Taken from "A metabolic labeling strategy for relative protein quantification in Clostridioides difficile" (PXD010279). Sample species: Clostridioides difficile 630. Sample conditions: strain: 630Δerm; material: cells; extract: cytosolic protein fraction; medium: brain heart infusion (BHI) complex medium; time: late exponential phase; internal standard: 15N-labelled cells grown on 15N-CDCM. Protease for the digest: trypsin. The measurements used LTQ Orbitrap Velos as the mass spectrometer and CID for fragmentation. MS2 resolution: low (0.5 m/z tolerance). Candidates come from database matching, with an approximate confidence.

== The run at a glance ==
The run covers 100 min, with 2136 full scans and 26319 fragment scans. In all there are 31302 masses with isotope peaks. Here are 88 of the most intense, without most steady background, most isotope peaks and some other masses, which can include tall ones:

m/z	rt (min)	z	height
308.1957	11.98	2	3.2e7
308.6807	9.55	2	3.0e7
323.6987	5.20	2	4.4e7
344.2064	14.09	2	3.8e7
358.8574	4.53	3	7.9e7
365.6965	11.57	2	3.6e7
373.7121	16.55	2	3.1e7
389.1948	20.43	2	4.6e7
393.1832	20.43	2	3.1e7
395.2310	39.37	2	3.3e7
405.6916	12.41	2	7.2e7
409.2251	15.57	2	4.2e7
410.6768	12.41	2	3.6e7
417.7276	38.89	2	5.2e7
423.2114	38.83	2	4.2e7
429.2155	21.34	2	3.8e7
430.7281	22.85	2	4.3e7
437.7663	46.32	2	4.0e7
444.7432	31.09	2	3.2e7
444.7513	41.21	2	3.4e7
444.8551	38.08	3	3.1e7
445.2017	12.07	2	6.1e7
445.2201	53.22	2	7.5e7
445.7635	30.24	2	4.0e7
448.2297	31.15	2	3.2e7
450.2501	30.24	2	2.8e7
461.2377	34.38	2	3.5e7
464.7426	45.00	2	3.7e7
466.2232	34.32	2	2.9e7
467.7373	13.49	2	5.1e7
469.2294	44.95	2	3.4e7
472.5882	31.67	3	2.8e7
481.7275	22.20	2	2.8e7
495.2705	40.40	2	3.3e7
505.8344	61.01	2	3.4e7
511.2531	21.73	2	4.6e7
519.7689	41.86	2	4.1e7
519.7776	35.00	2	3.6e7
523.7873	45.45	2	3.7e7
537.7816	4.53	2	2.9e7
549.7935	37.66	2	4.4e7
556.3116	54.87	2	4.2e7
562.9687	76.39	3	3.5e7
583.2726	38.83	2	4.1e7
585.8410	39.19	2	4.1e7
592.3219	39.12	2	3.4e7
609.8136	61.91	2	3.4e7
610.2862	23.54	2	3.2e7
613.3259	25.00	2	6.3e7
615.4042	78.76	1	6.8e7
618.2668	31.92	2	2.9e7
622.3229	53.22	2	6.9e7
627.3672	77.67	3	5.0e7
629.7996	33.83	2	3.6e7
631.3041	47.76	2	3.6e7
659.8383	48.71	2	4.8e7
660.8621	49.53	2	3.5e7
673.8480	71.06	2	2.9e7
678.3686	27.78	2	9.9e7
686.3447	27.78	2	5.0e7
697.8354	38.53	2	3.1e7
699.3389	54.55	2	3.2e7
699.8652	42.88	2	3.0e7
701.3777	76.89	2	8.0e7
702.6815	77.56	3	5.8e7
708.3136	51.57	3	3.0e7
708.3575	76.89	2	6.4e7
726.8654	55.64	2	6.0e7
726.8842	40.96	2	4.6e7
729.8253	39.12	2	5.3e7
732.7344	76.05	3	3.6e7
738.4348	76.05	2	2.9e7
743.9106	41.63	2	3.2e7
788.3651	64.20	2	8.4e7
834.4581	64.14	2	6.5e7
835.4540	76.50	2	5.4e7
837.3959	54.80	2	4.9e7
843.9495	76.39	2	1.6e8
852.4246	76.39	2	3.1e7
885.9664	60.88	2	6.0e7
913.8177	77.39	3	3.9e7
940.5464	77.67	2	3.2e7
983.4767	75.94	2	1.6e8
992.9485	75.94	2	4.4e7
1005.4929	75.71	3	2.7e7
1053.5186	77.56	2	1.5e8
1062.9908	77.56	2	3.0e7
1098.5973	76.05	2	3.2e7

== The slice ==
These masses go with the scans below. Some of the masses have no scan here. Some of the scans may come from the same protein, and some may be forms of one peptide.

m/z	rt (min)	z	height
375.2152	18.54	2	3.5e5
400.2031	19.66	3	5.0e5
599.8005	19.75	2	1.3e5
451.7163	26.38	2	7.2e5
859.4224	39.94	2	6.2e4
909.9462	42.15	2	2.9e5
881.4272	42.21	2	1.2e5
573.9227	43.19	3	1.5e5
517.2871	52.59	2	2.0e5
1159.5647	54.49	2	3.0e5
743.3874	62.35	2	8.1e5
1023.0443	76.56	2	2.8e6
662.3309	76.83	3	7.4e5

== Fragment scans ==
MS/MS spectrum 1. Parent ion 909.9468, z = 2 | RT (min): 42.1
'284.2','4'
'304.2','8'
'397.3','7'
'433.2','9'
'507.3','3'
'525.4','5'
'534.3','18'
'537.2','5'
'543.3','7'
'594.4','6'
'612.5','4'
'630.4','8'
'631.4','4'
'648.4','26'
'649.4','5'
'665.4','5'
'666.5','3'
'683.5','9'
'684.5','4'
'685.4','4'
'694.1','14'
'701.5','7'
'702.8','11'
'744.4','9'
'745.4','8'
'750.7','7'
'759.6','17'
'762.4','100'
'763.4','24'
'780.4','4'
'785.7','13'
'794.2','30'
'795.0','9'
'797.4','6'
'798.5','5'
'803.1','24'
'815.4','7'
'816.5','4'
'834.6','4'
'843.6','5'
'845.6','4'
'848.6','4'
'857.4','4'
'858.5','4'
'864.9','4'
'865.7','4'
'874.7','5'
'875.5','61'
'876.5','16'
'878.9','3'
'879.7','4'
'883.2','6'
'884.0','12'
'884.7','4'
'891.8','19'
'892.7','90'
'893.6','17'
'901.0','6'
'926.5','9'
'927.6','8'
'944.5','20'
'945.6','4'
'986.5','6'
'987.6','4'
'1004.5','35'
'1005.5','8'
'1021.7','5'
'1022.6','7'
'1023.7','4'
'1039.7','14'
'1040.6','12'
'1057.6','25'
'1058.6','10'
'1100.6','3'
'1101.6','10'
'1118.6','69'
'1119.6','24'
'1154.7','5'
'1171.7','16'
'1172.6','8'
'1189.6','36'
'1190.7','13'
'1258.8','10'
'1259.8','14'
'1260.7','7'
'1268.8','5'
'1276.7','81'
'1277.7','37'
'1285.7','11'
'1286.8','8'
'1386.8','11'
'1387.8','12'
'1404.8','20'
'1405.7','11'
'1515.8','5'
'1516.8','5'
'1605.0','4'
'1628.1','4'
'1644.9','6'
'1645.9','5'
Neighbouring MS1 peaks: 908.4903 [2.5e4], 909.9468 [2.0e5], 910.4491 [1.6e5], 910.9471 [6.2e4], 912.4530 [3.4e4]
Proposed sequence: TLSLQSANEINNTEER
Confidence in the match: 0.99
From: Flagellin (fliC, Q18CX7)
Fragment ions:
284.2 → b_3-H2O
304.2 → y_2
397.3 → b_4-H2O
433.2 → y_3
525.4 → b_5-H2O
534.3 → y_4
543.3 → b_5
612.5 → b_6-H2O
648.4 → y_5
649.4 → y_5 isotope
683.5 → b_7-H2O
701.5 → b_7
744.4 → y_6-H2O
759.6 → y_13 2+
762.4 → y_6
763.4 → y_6 isotope
803.1 → y_14 2+
815.4 → b_8
816.5 → b_8 isotope
857.4 → y_7-H2O
875.5 → y_7
876.5 → y_7 isotope
901.0 → precursor-H2O 2+
926.5 → b_9-H2O
944.5 → b_9
945.6 → b_9 isotope
986.5 → y_8-H2O
1004.5 → y_8
1005.5 → y_8 isotope
1039.7 → b_10-H2O
1057.6 → b_10
1058.6 → b_10 isotope
1100.6 → y_9-H2O
1101.6 → y_9-NH3
1118.6 → y_9
1119.6 → y_9 isotope
1154.7 → b_11-NH3
1171.7 → b_11
1172.6 → b_11 isotope
1189.6 → y_10
1190.7 → y_10 isotope
1276.7 → y_11
1277.7 → y_11 isotope
1285.7 → b_12
1286.8 → b_12 isotope
1386.8 → b_13
1387.8 → b_13 isotope
1404.8 → y_12
1405.7 → y_12 isotope
1515.8 → b_14
1516.8 → b_14 isotope
1605.0 → y_14
1644.9 → b_15
1645.9 → b_15 isotope

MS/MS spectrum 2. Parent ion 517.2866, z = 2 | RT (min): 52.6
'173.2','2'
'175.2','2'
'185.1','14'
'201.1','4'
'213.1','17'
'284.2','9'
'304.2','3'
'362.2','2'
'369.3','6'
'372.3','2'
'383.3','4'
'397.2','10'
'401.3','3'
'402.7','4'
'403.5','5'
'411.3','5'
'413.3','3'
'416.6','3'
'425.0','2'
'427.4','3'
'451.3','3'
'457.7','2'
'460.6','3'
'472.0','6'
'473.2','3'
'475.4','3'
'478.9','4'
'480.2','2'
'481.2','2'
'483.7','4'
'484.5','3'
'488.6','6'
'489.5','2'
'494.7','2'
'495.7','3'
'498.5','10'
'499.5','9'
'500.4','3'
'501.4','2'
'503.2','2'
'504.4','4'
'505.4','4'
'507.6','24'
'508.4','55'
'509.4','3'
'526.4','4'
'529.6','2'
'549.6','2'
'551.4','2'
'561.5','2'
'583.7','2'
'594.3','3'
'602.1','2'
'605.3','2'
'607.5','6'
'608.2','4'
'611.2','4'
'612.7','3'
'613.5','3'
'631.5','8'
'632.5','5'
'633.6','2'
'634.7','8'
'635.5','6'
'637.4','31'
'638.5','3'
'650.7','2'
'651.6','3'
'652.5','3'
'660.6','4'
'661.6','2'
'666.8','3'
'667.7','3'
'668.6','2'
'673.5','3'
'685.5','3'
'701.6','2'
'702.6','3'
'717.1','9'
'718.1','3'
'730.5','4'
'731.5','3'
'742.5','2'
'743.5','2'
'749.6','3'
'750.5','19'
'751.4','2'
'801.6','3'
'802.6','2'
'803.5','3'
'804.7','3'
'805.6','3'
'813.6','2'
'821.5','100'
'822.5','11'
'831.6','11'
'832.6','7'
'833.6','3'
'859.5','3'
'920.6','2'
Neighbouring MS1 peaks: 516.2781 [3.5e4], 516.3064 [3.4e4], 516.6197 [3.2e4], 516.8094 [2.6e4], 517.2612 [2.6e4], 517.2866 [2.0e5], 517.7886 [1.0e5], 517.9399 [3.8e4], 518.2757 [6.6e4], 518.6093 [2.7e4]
Proposed sequence: LVALEGFER
Confidence in the match: 0.99
From: Spermidine/putrescine import ATP-binding protein PotA (potA, Q18AM3)
Fragment ions:
175.2 → y_1
185.1 → a_2
213.1 → b_2
284.2 → b_3
304.2 → y_2
397.2 → b_4
451.3 → y_3
498.5 → a_5
526.4 → b_5
637.4 → y_5
638.5 → y_5 isotope
730.5 → b_7
750.5 → y_6
751.4 → y_6 isotope
803.5 → y_7-H2O
821.5 → y_7
822.5 → y_7 isotope
831.6 → a_8
859.5 → b_8
920.6 → y_8

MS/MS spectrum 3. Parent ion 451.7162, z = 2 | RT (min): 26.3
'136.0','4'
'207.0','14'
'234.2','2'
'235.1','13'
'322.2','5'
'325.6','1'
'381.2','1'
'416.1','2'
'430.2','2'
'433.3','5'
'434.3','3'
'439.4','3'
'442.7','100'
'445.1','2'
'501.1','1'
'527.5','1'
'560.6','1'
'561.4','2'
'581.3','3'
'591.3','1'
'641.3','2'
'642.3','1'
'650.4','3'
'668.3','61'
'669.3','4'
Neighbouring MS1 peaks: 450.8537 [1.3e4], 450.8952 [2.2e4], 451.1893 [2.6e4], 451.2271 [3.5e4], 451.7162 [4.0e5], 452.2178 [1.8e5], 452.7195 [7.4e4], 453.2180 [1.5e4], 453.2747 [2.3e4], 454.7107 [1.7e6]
Proposed sequence: AYSEAFSK
Confidence in the match: 0.99
From: Amino acid racemase (CD630_28190, Q183Q8)
Fragment ions:
136.0 → imm. Y
207.0 → a_2
234.2 → y_2
235.1 → b_2
322.2 → b_3
381.2 → y_3
416.1 → y_7 2+
442.7 → precursor-H2O 2+
581.3 → y_5
650.4 → y_6-H2O
668.3 → y_6
669.3 → b_6

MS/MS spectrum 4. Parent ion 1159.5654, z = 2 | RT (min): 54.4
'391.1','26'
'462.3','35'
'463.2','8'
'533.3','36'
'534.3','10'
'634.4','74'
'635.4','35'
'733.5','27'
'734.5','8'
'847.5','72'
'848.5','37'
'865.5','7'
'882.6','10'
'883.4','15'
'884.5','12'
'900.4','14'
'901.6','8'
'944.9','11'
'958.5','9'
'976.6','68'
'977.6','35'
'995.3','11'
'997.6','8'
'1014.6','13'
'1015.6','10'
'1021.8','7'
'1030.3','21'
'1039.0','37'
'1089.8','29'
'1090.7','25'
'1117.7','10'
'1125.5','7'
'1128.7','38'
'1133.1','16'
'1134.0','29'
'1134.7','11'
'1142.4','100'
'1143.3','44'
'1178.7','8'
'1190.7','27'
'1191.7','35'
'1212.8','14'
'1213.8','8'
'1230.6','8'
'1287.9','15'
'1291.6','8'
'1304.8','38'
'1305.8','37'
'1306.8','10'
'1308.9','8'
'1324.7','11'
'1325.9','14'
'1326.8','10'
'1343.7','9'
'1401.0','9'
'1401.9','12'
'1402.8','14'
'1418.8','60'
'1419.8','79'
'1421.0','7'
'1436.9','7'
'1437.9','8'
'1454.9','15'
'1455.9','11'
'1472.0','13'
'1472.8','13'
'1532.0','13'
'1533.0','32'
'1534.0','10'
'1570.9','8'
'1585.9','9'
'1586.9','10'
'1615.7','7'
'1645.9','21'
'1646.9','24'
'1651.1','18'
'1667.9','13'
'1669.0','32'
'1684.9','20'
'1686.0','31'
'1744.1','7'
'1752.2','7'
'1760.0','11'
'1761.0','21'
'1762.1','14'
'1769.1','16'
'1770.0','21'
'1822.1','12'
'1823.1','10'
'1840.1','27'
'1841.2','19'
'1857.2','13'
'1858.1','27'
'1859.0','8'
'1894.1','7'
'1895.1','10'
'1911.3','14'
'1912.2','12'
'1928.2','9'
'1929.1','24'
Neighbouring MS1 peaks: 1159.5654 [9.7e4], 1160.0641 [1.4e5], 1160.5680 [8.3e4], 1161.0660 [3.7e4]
Proposed sequence: LESTQNNLNNTLENVTAAESR
Confidence in the match: 0.70
Could also be: LESTQNNLNNTIENVTAAESR - 0.25
From: Flagellin (fliC, Q18CX7)
Fragment ions, taking the likeliest candidate:
391.1 → y_3
462.3 → y_4
463.2 → y_4 isotope
533.3 → y_5
534.3 → y_5 isotope
634.4 → y_6
635.4 → y_6 isotope
733.5 → y_7
734.5 → y_7 isotope
847.5 → y_8
848.5 → y_8 isotope
882.6 → b_8-H2O
883.4 → b_8-NH3
900.4 → b_8
901.6 → b_8 isotope
958.5 → y_9-H2O
976.6 → y_9
977.6 → y_9 isotope
995.3 → y_18 2+
997.6 → b_9-NH3
1014.6 → b_9
1015.6 → b_9 isotope
1039.0 → y_19 2+
1089.8 → y_10
1090.7 → y_10 isotope
1128.7 → b_10
1190.7 → y_11
1304.8 → y_12
1305.8 → y_12 isotope
1324.7 → b_12-H2O
1418.8 → y_13
1532.0 → y_14
1585.9 → b_14
1586.9 → b_14 isotope
1645.9 → y_15
1646.9 → y_15 isotope
1667.9 → b_15-NH3
1684.9 → b_15
1760.0 → y_16
1928.2 → b_18

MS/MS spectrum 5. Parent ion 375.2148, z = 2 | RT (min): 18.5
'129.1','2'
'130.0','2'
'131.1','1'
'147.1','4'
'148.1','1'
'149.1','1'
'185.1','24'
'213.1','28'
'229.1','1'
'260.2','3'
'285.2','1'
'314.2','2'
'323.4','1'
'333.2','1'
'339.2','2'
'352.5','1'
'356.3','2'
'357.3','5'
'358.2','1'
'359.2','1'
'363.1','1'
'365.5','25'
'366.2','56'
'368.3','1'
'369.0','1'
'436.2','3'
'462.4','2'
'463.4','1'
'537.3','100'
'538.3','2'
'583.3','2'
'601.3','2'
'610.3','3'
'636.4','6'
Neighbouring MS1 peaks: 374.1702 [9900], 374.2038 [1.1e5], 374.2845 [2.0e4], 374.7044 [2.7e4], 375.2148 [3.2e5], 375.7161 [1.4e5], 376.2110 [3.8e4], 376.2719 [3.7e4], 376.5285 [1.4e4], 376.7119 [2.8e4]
Proposed sequence: IVTMASK
Confidence in the match: 0.98
From: Amino acid racemase (CD630_28190, Q183Q8)
Fragment ions:
130.0 → y_1-NH3
147.1 → y_1
185.1 → a_2
213.1 → b_2
260.2 → y_5-H2O 2+
366.2 → precursor-H2O 2+
436.2 → y_4
537.3 → y_5
538.3 → y_5 isotope
636.4 → y_6

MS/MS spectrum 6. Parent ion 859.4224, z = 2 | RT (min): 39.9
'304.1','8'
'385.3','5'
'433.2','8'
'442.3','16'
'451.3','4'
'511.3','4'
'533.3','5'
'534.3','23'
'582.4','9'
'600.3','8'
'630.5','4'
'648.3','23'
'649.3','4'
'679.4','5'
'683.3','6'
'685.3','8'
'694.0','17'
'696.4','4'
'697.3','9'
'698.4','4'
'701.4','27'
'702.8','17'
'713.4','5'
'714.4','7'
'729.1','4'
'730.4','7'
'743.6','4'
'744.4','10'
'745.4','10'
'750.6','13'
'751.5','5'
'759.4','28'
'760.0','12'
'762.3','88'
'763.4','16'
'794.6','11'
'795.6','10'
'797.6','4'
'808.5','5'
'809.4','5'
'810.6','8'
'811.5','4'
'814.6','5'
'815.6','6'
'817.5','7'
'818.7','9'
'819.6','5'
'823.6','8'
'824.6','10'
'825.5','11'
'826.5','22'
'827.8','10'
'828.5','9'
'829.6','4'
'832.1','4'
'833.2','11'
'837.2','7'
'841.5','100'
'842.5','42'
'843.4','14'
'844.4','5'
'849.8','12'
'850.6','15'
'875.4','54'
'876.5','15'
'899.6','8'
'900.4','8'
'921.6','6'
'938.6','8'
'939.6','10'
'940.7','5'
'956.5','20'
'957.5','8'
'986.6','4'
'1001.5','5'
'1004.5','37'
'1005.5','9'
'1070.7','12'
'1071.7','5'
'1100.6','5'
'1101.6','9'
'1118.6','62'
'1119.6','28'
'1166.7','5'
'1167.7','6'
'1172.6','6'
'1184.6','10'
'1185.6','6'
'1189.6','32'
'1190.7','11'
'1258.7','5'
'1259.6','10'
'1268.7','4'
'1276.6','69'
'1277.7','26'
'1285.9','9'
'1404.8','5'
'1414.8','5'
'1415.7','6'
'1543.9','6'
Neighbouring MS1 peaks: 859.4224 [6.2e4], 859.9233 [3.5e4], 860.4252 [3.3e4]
Compared with scan 1, this peptide measures about 101.05 Da lighter. Recurring here: that scan's y_6, y_7, y_8, y_9, y_10, y_11, y_12 and y_13 2+. Moved by the same mass: scan 1's b_5 to 442.3 (b_4 here), b_7 to 600.3 (b_6 here), b_8 to 714.4 (b_7 here), b_10 to 956.5 (b_9 here), b_11 to 1070.7 (b_10 here).
Proposed sequence: LSLQSANEINNTEER
Confidence in the match: 0.99
From: Flagellin (fliC, Q18CX7)
Fragment ions:
304.1 → y_2
433.2 → y_3
442.3 → b_4
511.3 → b_5-H2O
534.3 → y_4
582.4 → b_6-H2O
600.3 → b_6
648.3 → y_5
649.3 → y_5 isotope
694.0 → y_12-H2O 2+
696.4 → b_7-H2O
697.3 → b_7-NH3
698.4 → b_7-NH3 isotope
702.8 → y_12 2+
714.4 → b_7
744.4 → y_6-H2O
745.4 → y_6-NH3
759.4 → y_13 2+
762.3 → y_6
763.4 → y_6 isotope
825.5 → b_8-H2O
826.5 → b_8-NH3
850.6 → precursor-H2O 2+
875.4 → y_7
876.5 → y_7 isotope
938.6 → b_9-H2O
939.6 → b_9-NH3
940.7 → b_9-NH3 isotope
956.5 → b_9
957.5 → b_9 isotope
986.6 → y_8-H2O
1004.5 → y_8
1005.5 → y_8 isotope
1070.7 → b_10
1071.7 → b_10 isotope
1100.6 → y_9-H2O
1118.6 → y_9
1119.6 → y_9 isotope
1166.7 → b_11-H2O
1167.7 → b_11-NH3
1172.6 → y_10-NH3
1184.6 → b_11
1185.6 → b_11 isotope
1189.6 → y_10
1190.7 → y_10 isotope
1259.6 → y_11-NH3
1268.7 → b_12-NH3
1276.6 → y_11
1277.7 → y_11 isotope
1404.8 → y_12
1414.8 → b_13
1543.9 → b_14

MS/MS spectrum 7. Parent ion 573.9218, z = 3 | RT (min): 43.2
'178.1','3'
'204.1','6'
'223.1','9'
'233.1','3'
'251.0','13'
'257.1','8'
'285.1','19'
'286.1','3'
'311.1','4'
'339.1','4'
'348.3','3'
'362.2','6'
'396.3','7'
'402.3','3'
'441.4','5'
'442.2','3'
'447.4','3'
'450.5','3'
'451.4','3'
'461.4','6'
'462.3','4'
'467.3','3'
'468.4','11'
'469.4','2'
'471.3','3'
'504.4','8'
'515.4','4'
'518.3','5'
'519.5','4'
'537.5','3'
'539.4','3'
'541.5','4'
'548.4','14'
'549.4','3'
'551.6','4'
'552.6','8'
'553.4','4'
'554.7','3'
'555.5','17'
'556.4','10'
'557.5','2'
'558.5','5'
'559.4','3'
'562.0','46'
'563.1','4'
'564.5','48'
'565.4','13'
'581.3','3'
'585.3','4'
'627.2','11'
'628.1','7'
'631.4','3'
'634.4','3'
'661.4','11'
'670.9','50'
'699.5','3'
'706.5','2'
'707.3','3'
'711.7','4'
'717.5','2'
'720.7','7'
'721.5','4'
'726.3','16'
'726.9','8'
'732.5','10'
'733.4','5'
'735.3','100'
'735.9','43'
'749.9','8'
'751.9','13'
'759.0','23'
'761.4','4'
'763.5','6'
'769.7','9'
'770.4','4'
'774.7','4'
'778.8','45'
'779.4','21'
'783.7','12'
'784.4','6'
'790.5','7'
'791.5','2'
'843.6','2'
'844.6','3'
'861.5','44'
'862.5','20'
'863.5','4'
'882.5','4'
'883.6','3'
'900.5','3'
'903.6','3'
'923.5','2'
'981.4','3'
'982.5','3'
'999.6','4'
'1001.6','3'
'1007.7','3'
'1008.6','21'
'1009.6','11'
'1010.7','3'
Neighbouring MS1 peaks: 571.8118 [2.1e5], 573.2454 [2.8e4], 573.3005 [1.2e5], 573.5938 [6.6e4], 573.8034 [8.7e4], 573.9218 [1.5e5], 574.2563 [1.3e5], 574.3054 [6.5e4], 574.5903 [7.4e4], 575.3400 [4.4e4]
Proposed sequence: YSESMN(deam)ANFIDKDGK
Confidence in the match: 0.50
Could also be: YSESMNAN(deam)FIDKDGK - 0.30; something unlisted - 0.20
From: Proline--tRNA ligase 1 (proS1, Q18CD2), if the peptide is right
Fragment ions, taking the likeliest candidate:
204.1 → y_2
223.1 → a_2
251.0 → b_2
447.4 → y_4
467.3 → b_4
562.0 → y_10 2+
627.2 → y_11 2+
670.9 → y_12 2+
735.3 → y_13 2+
759.0 → b_13 2+
778.8 → y_14 2+
784.4 → b_7

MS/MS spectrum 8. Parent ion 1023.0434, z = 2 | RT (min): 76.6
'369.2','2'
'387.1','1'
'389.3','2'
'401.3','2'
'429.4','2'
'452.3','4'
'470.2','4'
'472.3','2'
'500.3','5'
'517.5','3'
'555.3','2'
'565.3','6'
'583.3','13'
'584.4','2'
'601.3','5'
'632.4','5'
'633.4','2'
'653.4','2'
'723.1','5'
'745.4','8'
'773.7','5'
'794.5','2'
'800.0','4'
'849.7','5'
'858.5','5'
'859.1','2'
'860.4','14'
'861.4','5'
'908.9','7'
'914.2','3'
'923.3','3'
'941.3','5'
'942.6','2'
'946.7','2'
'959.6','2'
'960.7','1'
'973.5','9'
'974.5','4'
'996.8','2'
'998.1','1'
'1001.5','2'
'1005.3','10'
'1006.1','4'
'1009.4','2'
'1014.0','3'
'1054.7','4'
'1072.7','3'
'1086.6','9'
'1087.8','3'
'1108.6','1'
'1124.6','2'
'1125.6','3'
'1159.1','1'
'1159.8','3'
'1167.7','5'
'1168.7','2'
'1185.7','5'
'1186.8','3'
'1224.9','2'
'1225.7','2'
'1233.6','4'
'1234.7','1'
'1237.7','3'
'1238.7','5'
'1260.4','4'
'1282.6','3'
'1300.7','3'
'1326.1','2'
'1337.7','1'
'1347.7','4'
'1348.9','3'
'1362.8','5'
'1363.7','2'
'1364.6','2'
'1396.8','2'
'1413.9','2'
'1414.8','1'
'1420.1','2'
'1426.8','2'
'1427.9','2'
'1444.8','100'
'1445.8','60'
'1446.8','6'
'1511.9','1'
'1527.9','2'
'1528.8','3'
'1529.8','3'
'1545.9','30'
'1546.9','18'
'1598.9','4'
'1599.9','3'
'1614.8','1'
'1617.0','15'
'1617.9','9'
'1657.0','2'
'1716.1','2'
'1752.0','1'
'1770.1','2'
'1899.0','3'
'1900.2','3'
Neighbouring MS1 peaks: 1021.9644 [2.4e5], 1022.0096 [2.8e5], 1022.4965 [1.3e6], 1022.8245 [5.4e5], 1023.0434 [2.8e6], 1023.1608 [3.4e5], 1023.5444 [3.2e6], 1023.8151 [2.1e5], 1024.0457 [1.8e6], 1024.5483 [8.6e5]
Proposed sequence: ISEVATPNFLLDLDQLEK
Confidence in the match: 0.99
From: Amino acid racemase (CD630_28190, Q183Q8)
Fragment ions:
389.3 → y_3
517.5 → y_4
583.3 → b_6-H2O
584.4 → b_6-H2O isotope
601.3 → b_6
632.4 → y_5
633.4 → y_5 isotope
723.1 → y_12 2+
745.4 → y_6
773.7 → y_13 2+
858.5 → y_15 2+
860.4 → y_7
861.4 → y_7 isotope
923.3 → y_16 2+
959.6 → b_9
960.7 → b_9 isotope
973.5 → y_8
974.5 → y_8 isotope
1014.0 → precursor-H2O 2+
1054.7 → b_10-H2O
1072.7 → b_10
1086.6 → y_9
1087.8 → y_9 isotope
1167.7 → b_11-H2O
1185.7 → b_11
1186.8 → b_11 isotope
1233.6 → y_10
1234.7 → y_10 isotope
1282.6 → b_12-H2O
1300.7 → b_12
1347.7 → y_11
1348.9 → y_11 isotope
1396.8 → b_13-NH3
1444.8 → y_12
1445.8 → y_12 isotope
1545.9 → y_13
1546.9 → y_13 isotope
1598.9 → y_14-H2O
1617.0 → y_14
1617.9 → y_14 isotope
1657.0 → b_15
1716.1 → y_15
1899.0 → b_17
1900.2 → b_17 isotope

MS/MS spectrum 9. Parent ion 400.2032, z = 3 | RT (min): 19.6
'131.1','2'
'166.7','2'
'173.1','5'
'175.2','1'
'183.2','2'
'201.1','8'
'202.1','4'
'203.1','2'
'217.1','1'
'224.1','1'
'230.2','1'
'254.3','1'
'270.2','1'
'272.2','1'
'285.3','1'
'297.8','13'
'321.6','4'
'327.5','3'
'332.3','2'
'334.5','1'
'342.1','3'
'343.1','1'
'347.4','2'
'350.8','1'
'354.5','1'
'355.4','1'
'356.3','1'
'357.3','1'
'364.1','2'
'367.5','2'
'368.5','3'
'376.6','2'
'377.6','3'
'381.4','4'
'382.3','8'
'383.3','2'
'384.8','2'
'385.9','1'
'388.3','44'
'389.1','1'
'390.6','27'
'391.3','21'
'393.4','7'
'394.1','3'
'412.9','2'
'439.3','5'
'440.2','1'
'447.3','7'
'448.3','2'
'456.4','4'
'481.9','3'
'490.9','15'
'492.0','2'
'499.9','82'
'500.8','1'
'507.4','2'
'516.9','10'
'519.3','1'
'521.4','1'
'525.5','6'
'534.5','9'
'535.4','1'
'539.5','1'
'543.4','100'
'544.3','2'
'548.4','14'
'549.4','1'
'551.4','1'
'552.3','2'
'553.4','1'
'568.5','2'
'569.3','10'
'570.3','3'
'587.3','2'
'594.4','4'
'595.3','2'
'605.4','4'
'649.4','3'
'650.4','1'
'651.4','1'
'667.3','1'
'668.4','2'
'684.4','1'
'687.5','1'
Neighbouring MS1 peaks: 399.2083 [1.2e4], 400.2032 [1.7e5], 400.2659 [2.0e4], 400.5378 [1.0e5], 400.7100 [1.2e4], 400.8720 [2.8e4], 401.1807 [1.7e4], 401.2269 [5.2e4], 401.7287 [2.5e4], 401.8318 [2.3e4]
Proposed sequence: ISSSTEFN(deam)GKK
Confidence in the match: 0.99
From: Flagellin (fliC, Q18CX7)
Fragment ions:
173.1 → a_2
201.1 → b_2
297.8 → y_5 2+
447.3 → y_4
448.3 → y_4 isotope
456.4 → y_8 2+
490.9 → y_9-H2O 2+
499.9 → y_9 2+
534.5 → y_10-H2O 2+
543.4 → y_10 2+
587.3 → b_6-H2O
594.4 → y_5
595.3 → y_5 isotope
605.4 → b_6

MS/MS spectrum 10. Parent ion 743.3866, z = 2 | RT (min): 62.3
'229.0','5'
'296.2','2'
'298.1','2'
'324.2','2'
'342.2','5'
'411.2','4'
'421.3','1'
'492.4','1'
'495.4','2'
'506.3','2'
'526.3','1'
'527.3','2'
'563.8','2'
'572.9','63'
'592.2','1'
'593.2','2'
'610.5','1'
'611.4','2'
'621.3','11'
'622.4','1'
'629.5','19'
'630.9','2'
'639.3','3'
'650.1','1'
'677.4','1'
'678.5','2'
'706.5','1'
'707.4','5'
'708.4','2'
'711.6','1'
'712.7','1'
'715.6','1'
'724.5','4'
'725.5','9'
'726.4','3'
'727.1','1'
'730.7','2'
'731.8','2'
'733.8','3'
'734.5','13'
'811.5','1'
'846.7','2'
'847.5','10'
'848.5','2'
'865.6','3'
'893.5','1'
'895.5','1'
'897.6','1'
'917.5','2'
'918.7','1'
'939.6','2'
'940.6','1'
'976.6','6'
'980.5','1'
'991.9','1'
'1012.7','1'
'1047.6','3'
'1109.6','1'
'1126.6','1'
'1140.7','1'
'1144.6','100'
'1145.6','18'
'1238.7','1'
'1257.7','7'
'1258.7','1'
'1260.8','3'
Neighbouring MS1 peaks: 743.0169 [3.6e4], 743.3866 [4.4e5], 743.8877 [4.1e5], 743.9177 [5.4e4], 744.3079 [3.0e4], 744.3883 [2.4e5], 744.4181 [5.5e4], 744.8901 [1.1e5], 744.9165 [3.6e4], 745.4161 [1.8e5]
Proposed sequence: EVIPAELLDEETK
Confidence in the match: 0.99
From: S-adenosylmethionine synthase (metK, Q18CL7)
Fragment ions:
324.2 → b_3-H2O
342.2 → b_3
411.2 → a_4
572.9 → y_10 2+
611.4 → a_6
621.3 → y_5
622.4 → y_5 isotope
629.5 → y_11 2+
639.3 → b_6
724.5 → a_7
847.5 → y_7
848.5 → y_7 isotope
865.6 → b_8
976.6 → y_8
1047.6 → y_9
1144.6 → y_10
1145.6 → y_10 isotope
1257.7 → y_11
1258.7 → y_11 isotope

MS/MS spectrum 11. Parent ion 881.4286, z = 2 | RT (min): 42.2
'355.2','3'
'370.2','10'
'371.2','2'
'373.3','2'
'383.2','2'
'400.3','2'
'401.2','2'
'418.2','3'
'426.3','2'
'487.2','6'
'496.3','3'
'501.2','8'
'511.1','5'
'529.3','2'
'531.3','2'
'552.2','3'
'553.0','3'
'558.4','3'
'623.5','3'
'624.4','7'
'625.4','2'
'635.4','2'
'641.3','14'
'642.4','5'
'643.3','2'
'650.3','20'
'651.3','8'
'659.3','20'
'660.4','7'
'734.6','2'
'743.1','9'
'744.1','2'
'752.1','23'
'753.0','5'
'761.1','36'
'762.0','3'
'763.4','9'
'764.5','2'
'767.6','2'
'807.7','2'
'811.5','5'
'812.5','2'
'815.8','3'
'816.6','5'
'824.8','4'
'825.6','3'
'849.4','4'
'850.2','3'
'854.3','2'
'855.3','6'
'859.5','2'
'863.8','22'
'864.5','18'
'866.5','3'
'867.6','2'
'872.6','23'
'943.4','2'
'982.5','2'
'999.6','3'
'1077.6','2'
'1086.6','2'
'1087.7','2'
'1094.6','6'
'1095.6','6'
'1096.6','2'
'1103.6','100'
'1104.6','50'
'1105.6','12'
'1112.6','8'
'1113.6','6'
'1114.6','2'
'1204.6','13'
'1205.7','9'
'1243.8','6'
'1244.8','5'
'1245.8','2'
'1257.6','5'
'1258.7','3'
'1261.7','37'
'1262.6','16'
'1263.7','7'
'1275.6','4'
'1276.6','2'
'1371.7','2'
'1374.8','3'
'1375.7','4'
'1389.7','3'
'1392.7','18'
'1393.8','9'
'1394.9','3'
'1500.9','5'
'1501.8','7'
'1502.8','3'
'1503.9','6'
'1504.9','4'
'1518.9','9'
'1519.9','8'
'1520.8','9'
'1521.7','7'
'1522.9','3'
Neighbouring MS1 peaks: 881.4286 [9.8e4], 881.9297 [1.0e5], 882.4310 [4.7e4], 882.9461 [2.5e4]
Proposed sequence: IQQMGTPQDIYNEPK
Confidence in the match: 0.99
From: Spermidine/putrescine import ATP-binding protein PotA (potA, Q18AM3)
Fragment ions:
355.2 → y_3-H2O
370.2 → b_3
371.2 → b_3 isotope
373.3 → y_3
487.2 → y_4
501.2 → b_4
558.4 → b_5
641.3 → b_6-H2O
650.3 → y_5
651.3 → y_5 isotope
659.3 → b_6
660.4 → b_6 isotope
752.1 → y_13-H2O 2+
761.1 → y_13 2+
763.4 → y_6
764.5 → y_6 isotope
866.5 → b_8-H2O
872.6 → precursor-H2O 2+
982.5 → b_9-NH3
999.6 → b_9
1094.6 → b_10-H2O
1103.6 → y_9
1104.6 → y_9 isotope
1112.6 → b_10
1113.6 → b_10 isotope
1204.6 → y_10
1205.7 → y_10 isotope
1257.6 → b_11-H2O
1261.7 → y_11
1262.6 → y_11 isotope
1275.6 → b_11
1276.6 → b_11 isotope
1371.7 → b_12-H2O
1375.7 → y_12-NH3
1389.7 → b_12
1392.7 → y_12
1393.8 → y_12 isotope
1518.9 → b_13
1519.9 → b_13 isotope
1520.8 → y_13
1521.7 → y_13 isotope

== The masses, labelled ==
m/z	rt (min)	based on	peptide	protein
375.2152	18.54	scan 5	IVTMASK	Amino acid racemase (Q183Q8)
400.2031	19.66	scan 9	ISSSTEFN(deam)GKK	fliC
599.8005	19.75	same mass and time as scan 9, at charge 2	ISSSTEFN(deam)GKK	fliC
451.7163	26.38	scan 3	AYSEAFSK	Amino acid racemase (Q183Q8)
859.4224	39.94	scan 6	LSLQSANEINNTEER	fliC
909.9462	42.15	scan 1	TLSLQSANEINNTEER	fliC
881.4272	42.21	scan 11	IQQMGTPQDIYNEPK	potA
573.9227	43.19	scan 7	YSESMN(deam)ANFIDKDGK (only a guess)	proS1, if the peptide is right
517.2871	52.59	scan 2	LVALEGFER	potA
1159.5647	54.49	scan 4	LESTQNNLNNTLENVTAAESR (I or L uncertain)	fliC
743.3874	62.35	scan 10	EVIPAELLDEETK	metK
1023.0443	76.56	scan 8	ISEVATPNFLLDLDQLEK	Amino acid racemase (Q183Q8)
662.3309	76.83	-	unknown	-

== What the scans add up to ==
- Scans 1, 4, 6 and 9: 4 peptides of Flagellin (fliC, Q18CX7). These scans cover residues 92-107, 124-134 and 228-248 of its 290 residues.
- Scans 2 and 11: 2 peptides of Spermidine/putrescine import ATP-binding protein PotA (potA, Q18AM3). These scans cover residues 122-130 and 214-228 of its 347 residues.
- Scans 3, 5 and 8: 3 peptides of Amino acid racemase (CD630_28190, Q183Q8). These scans cover residues 3-20, 94-100 and 115-122 of its 370 residues.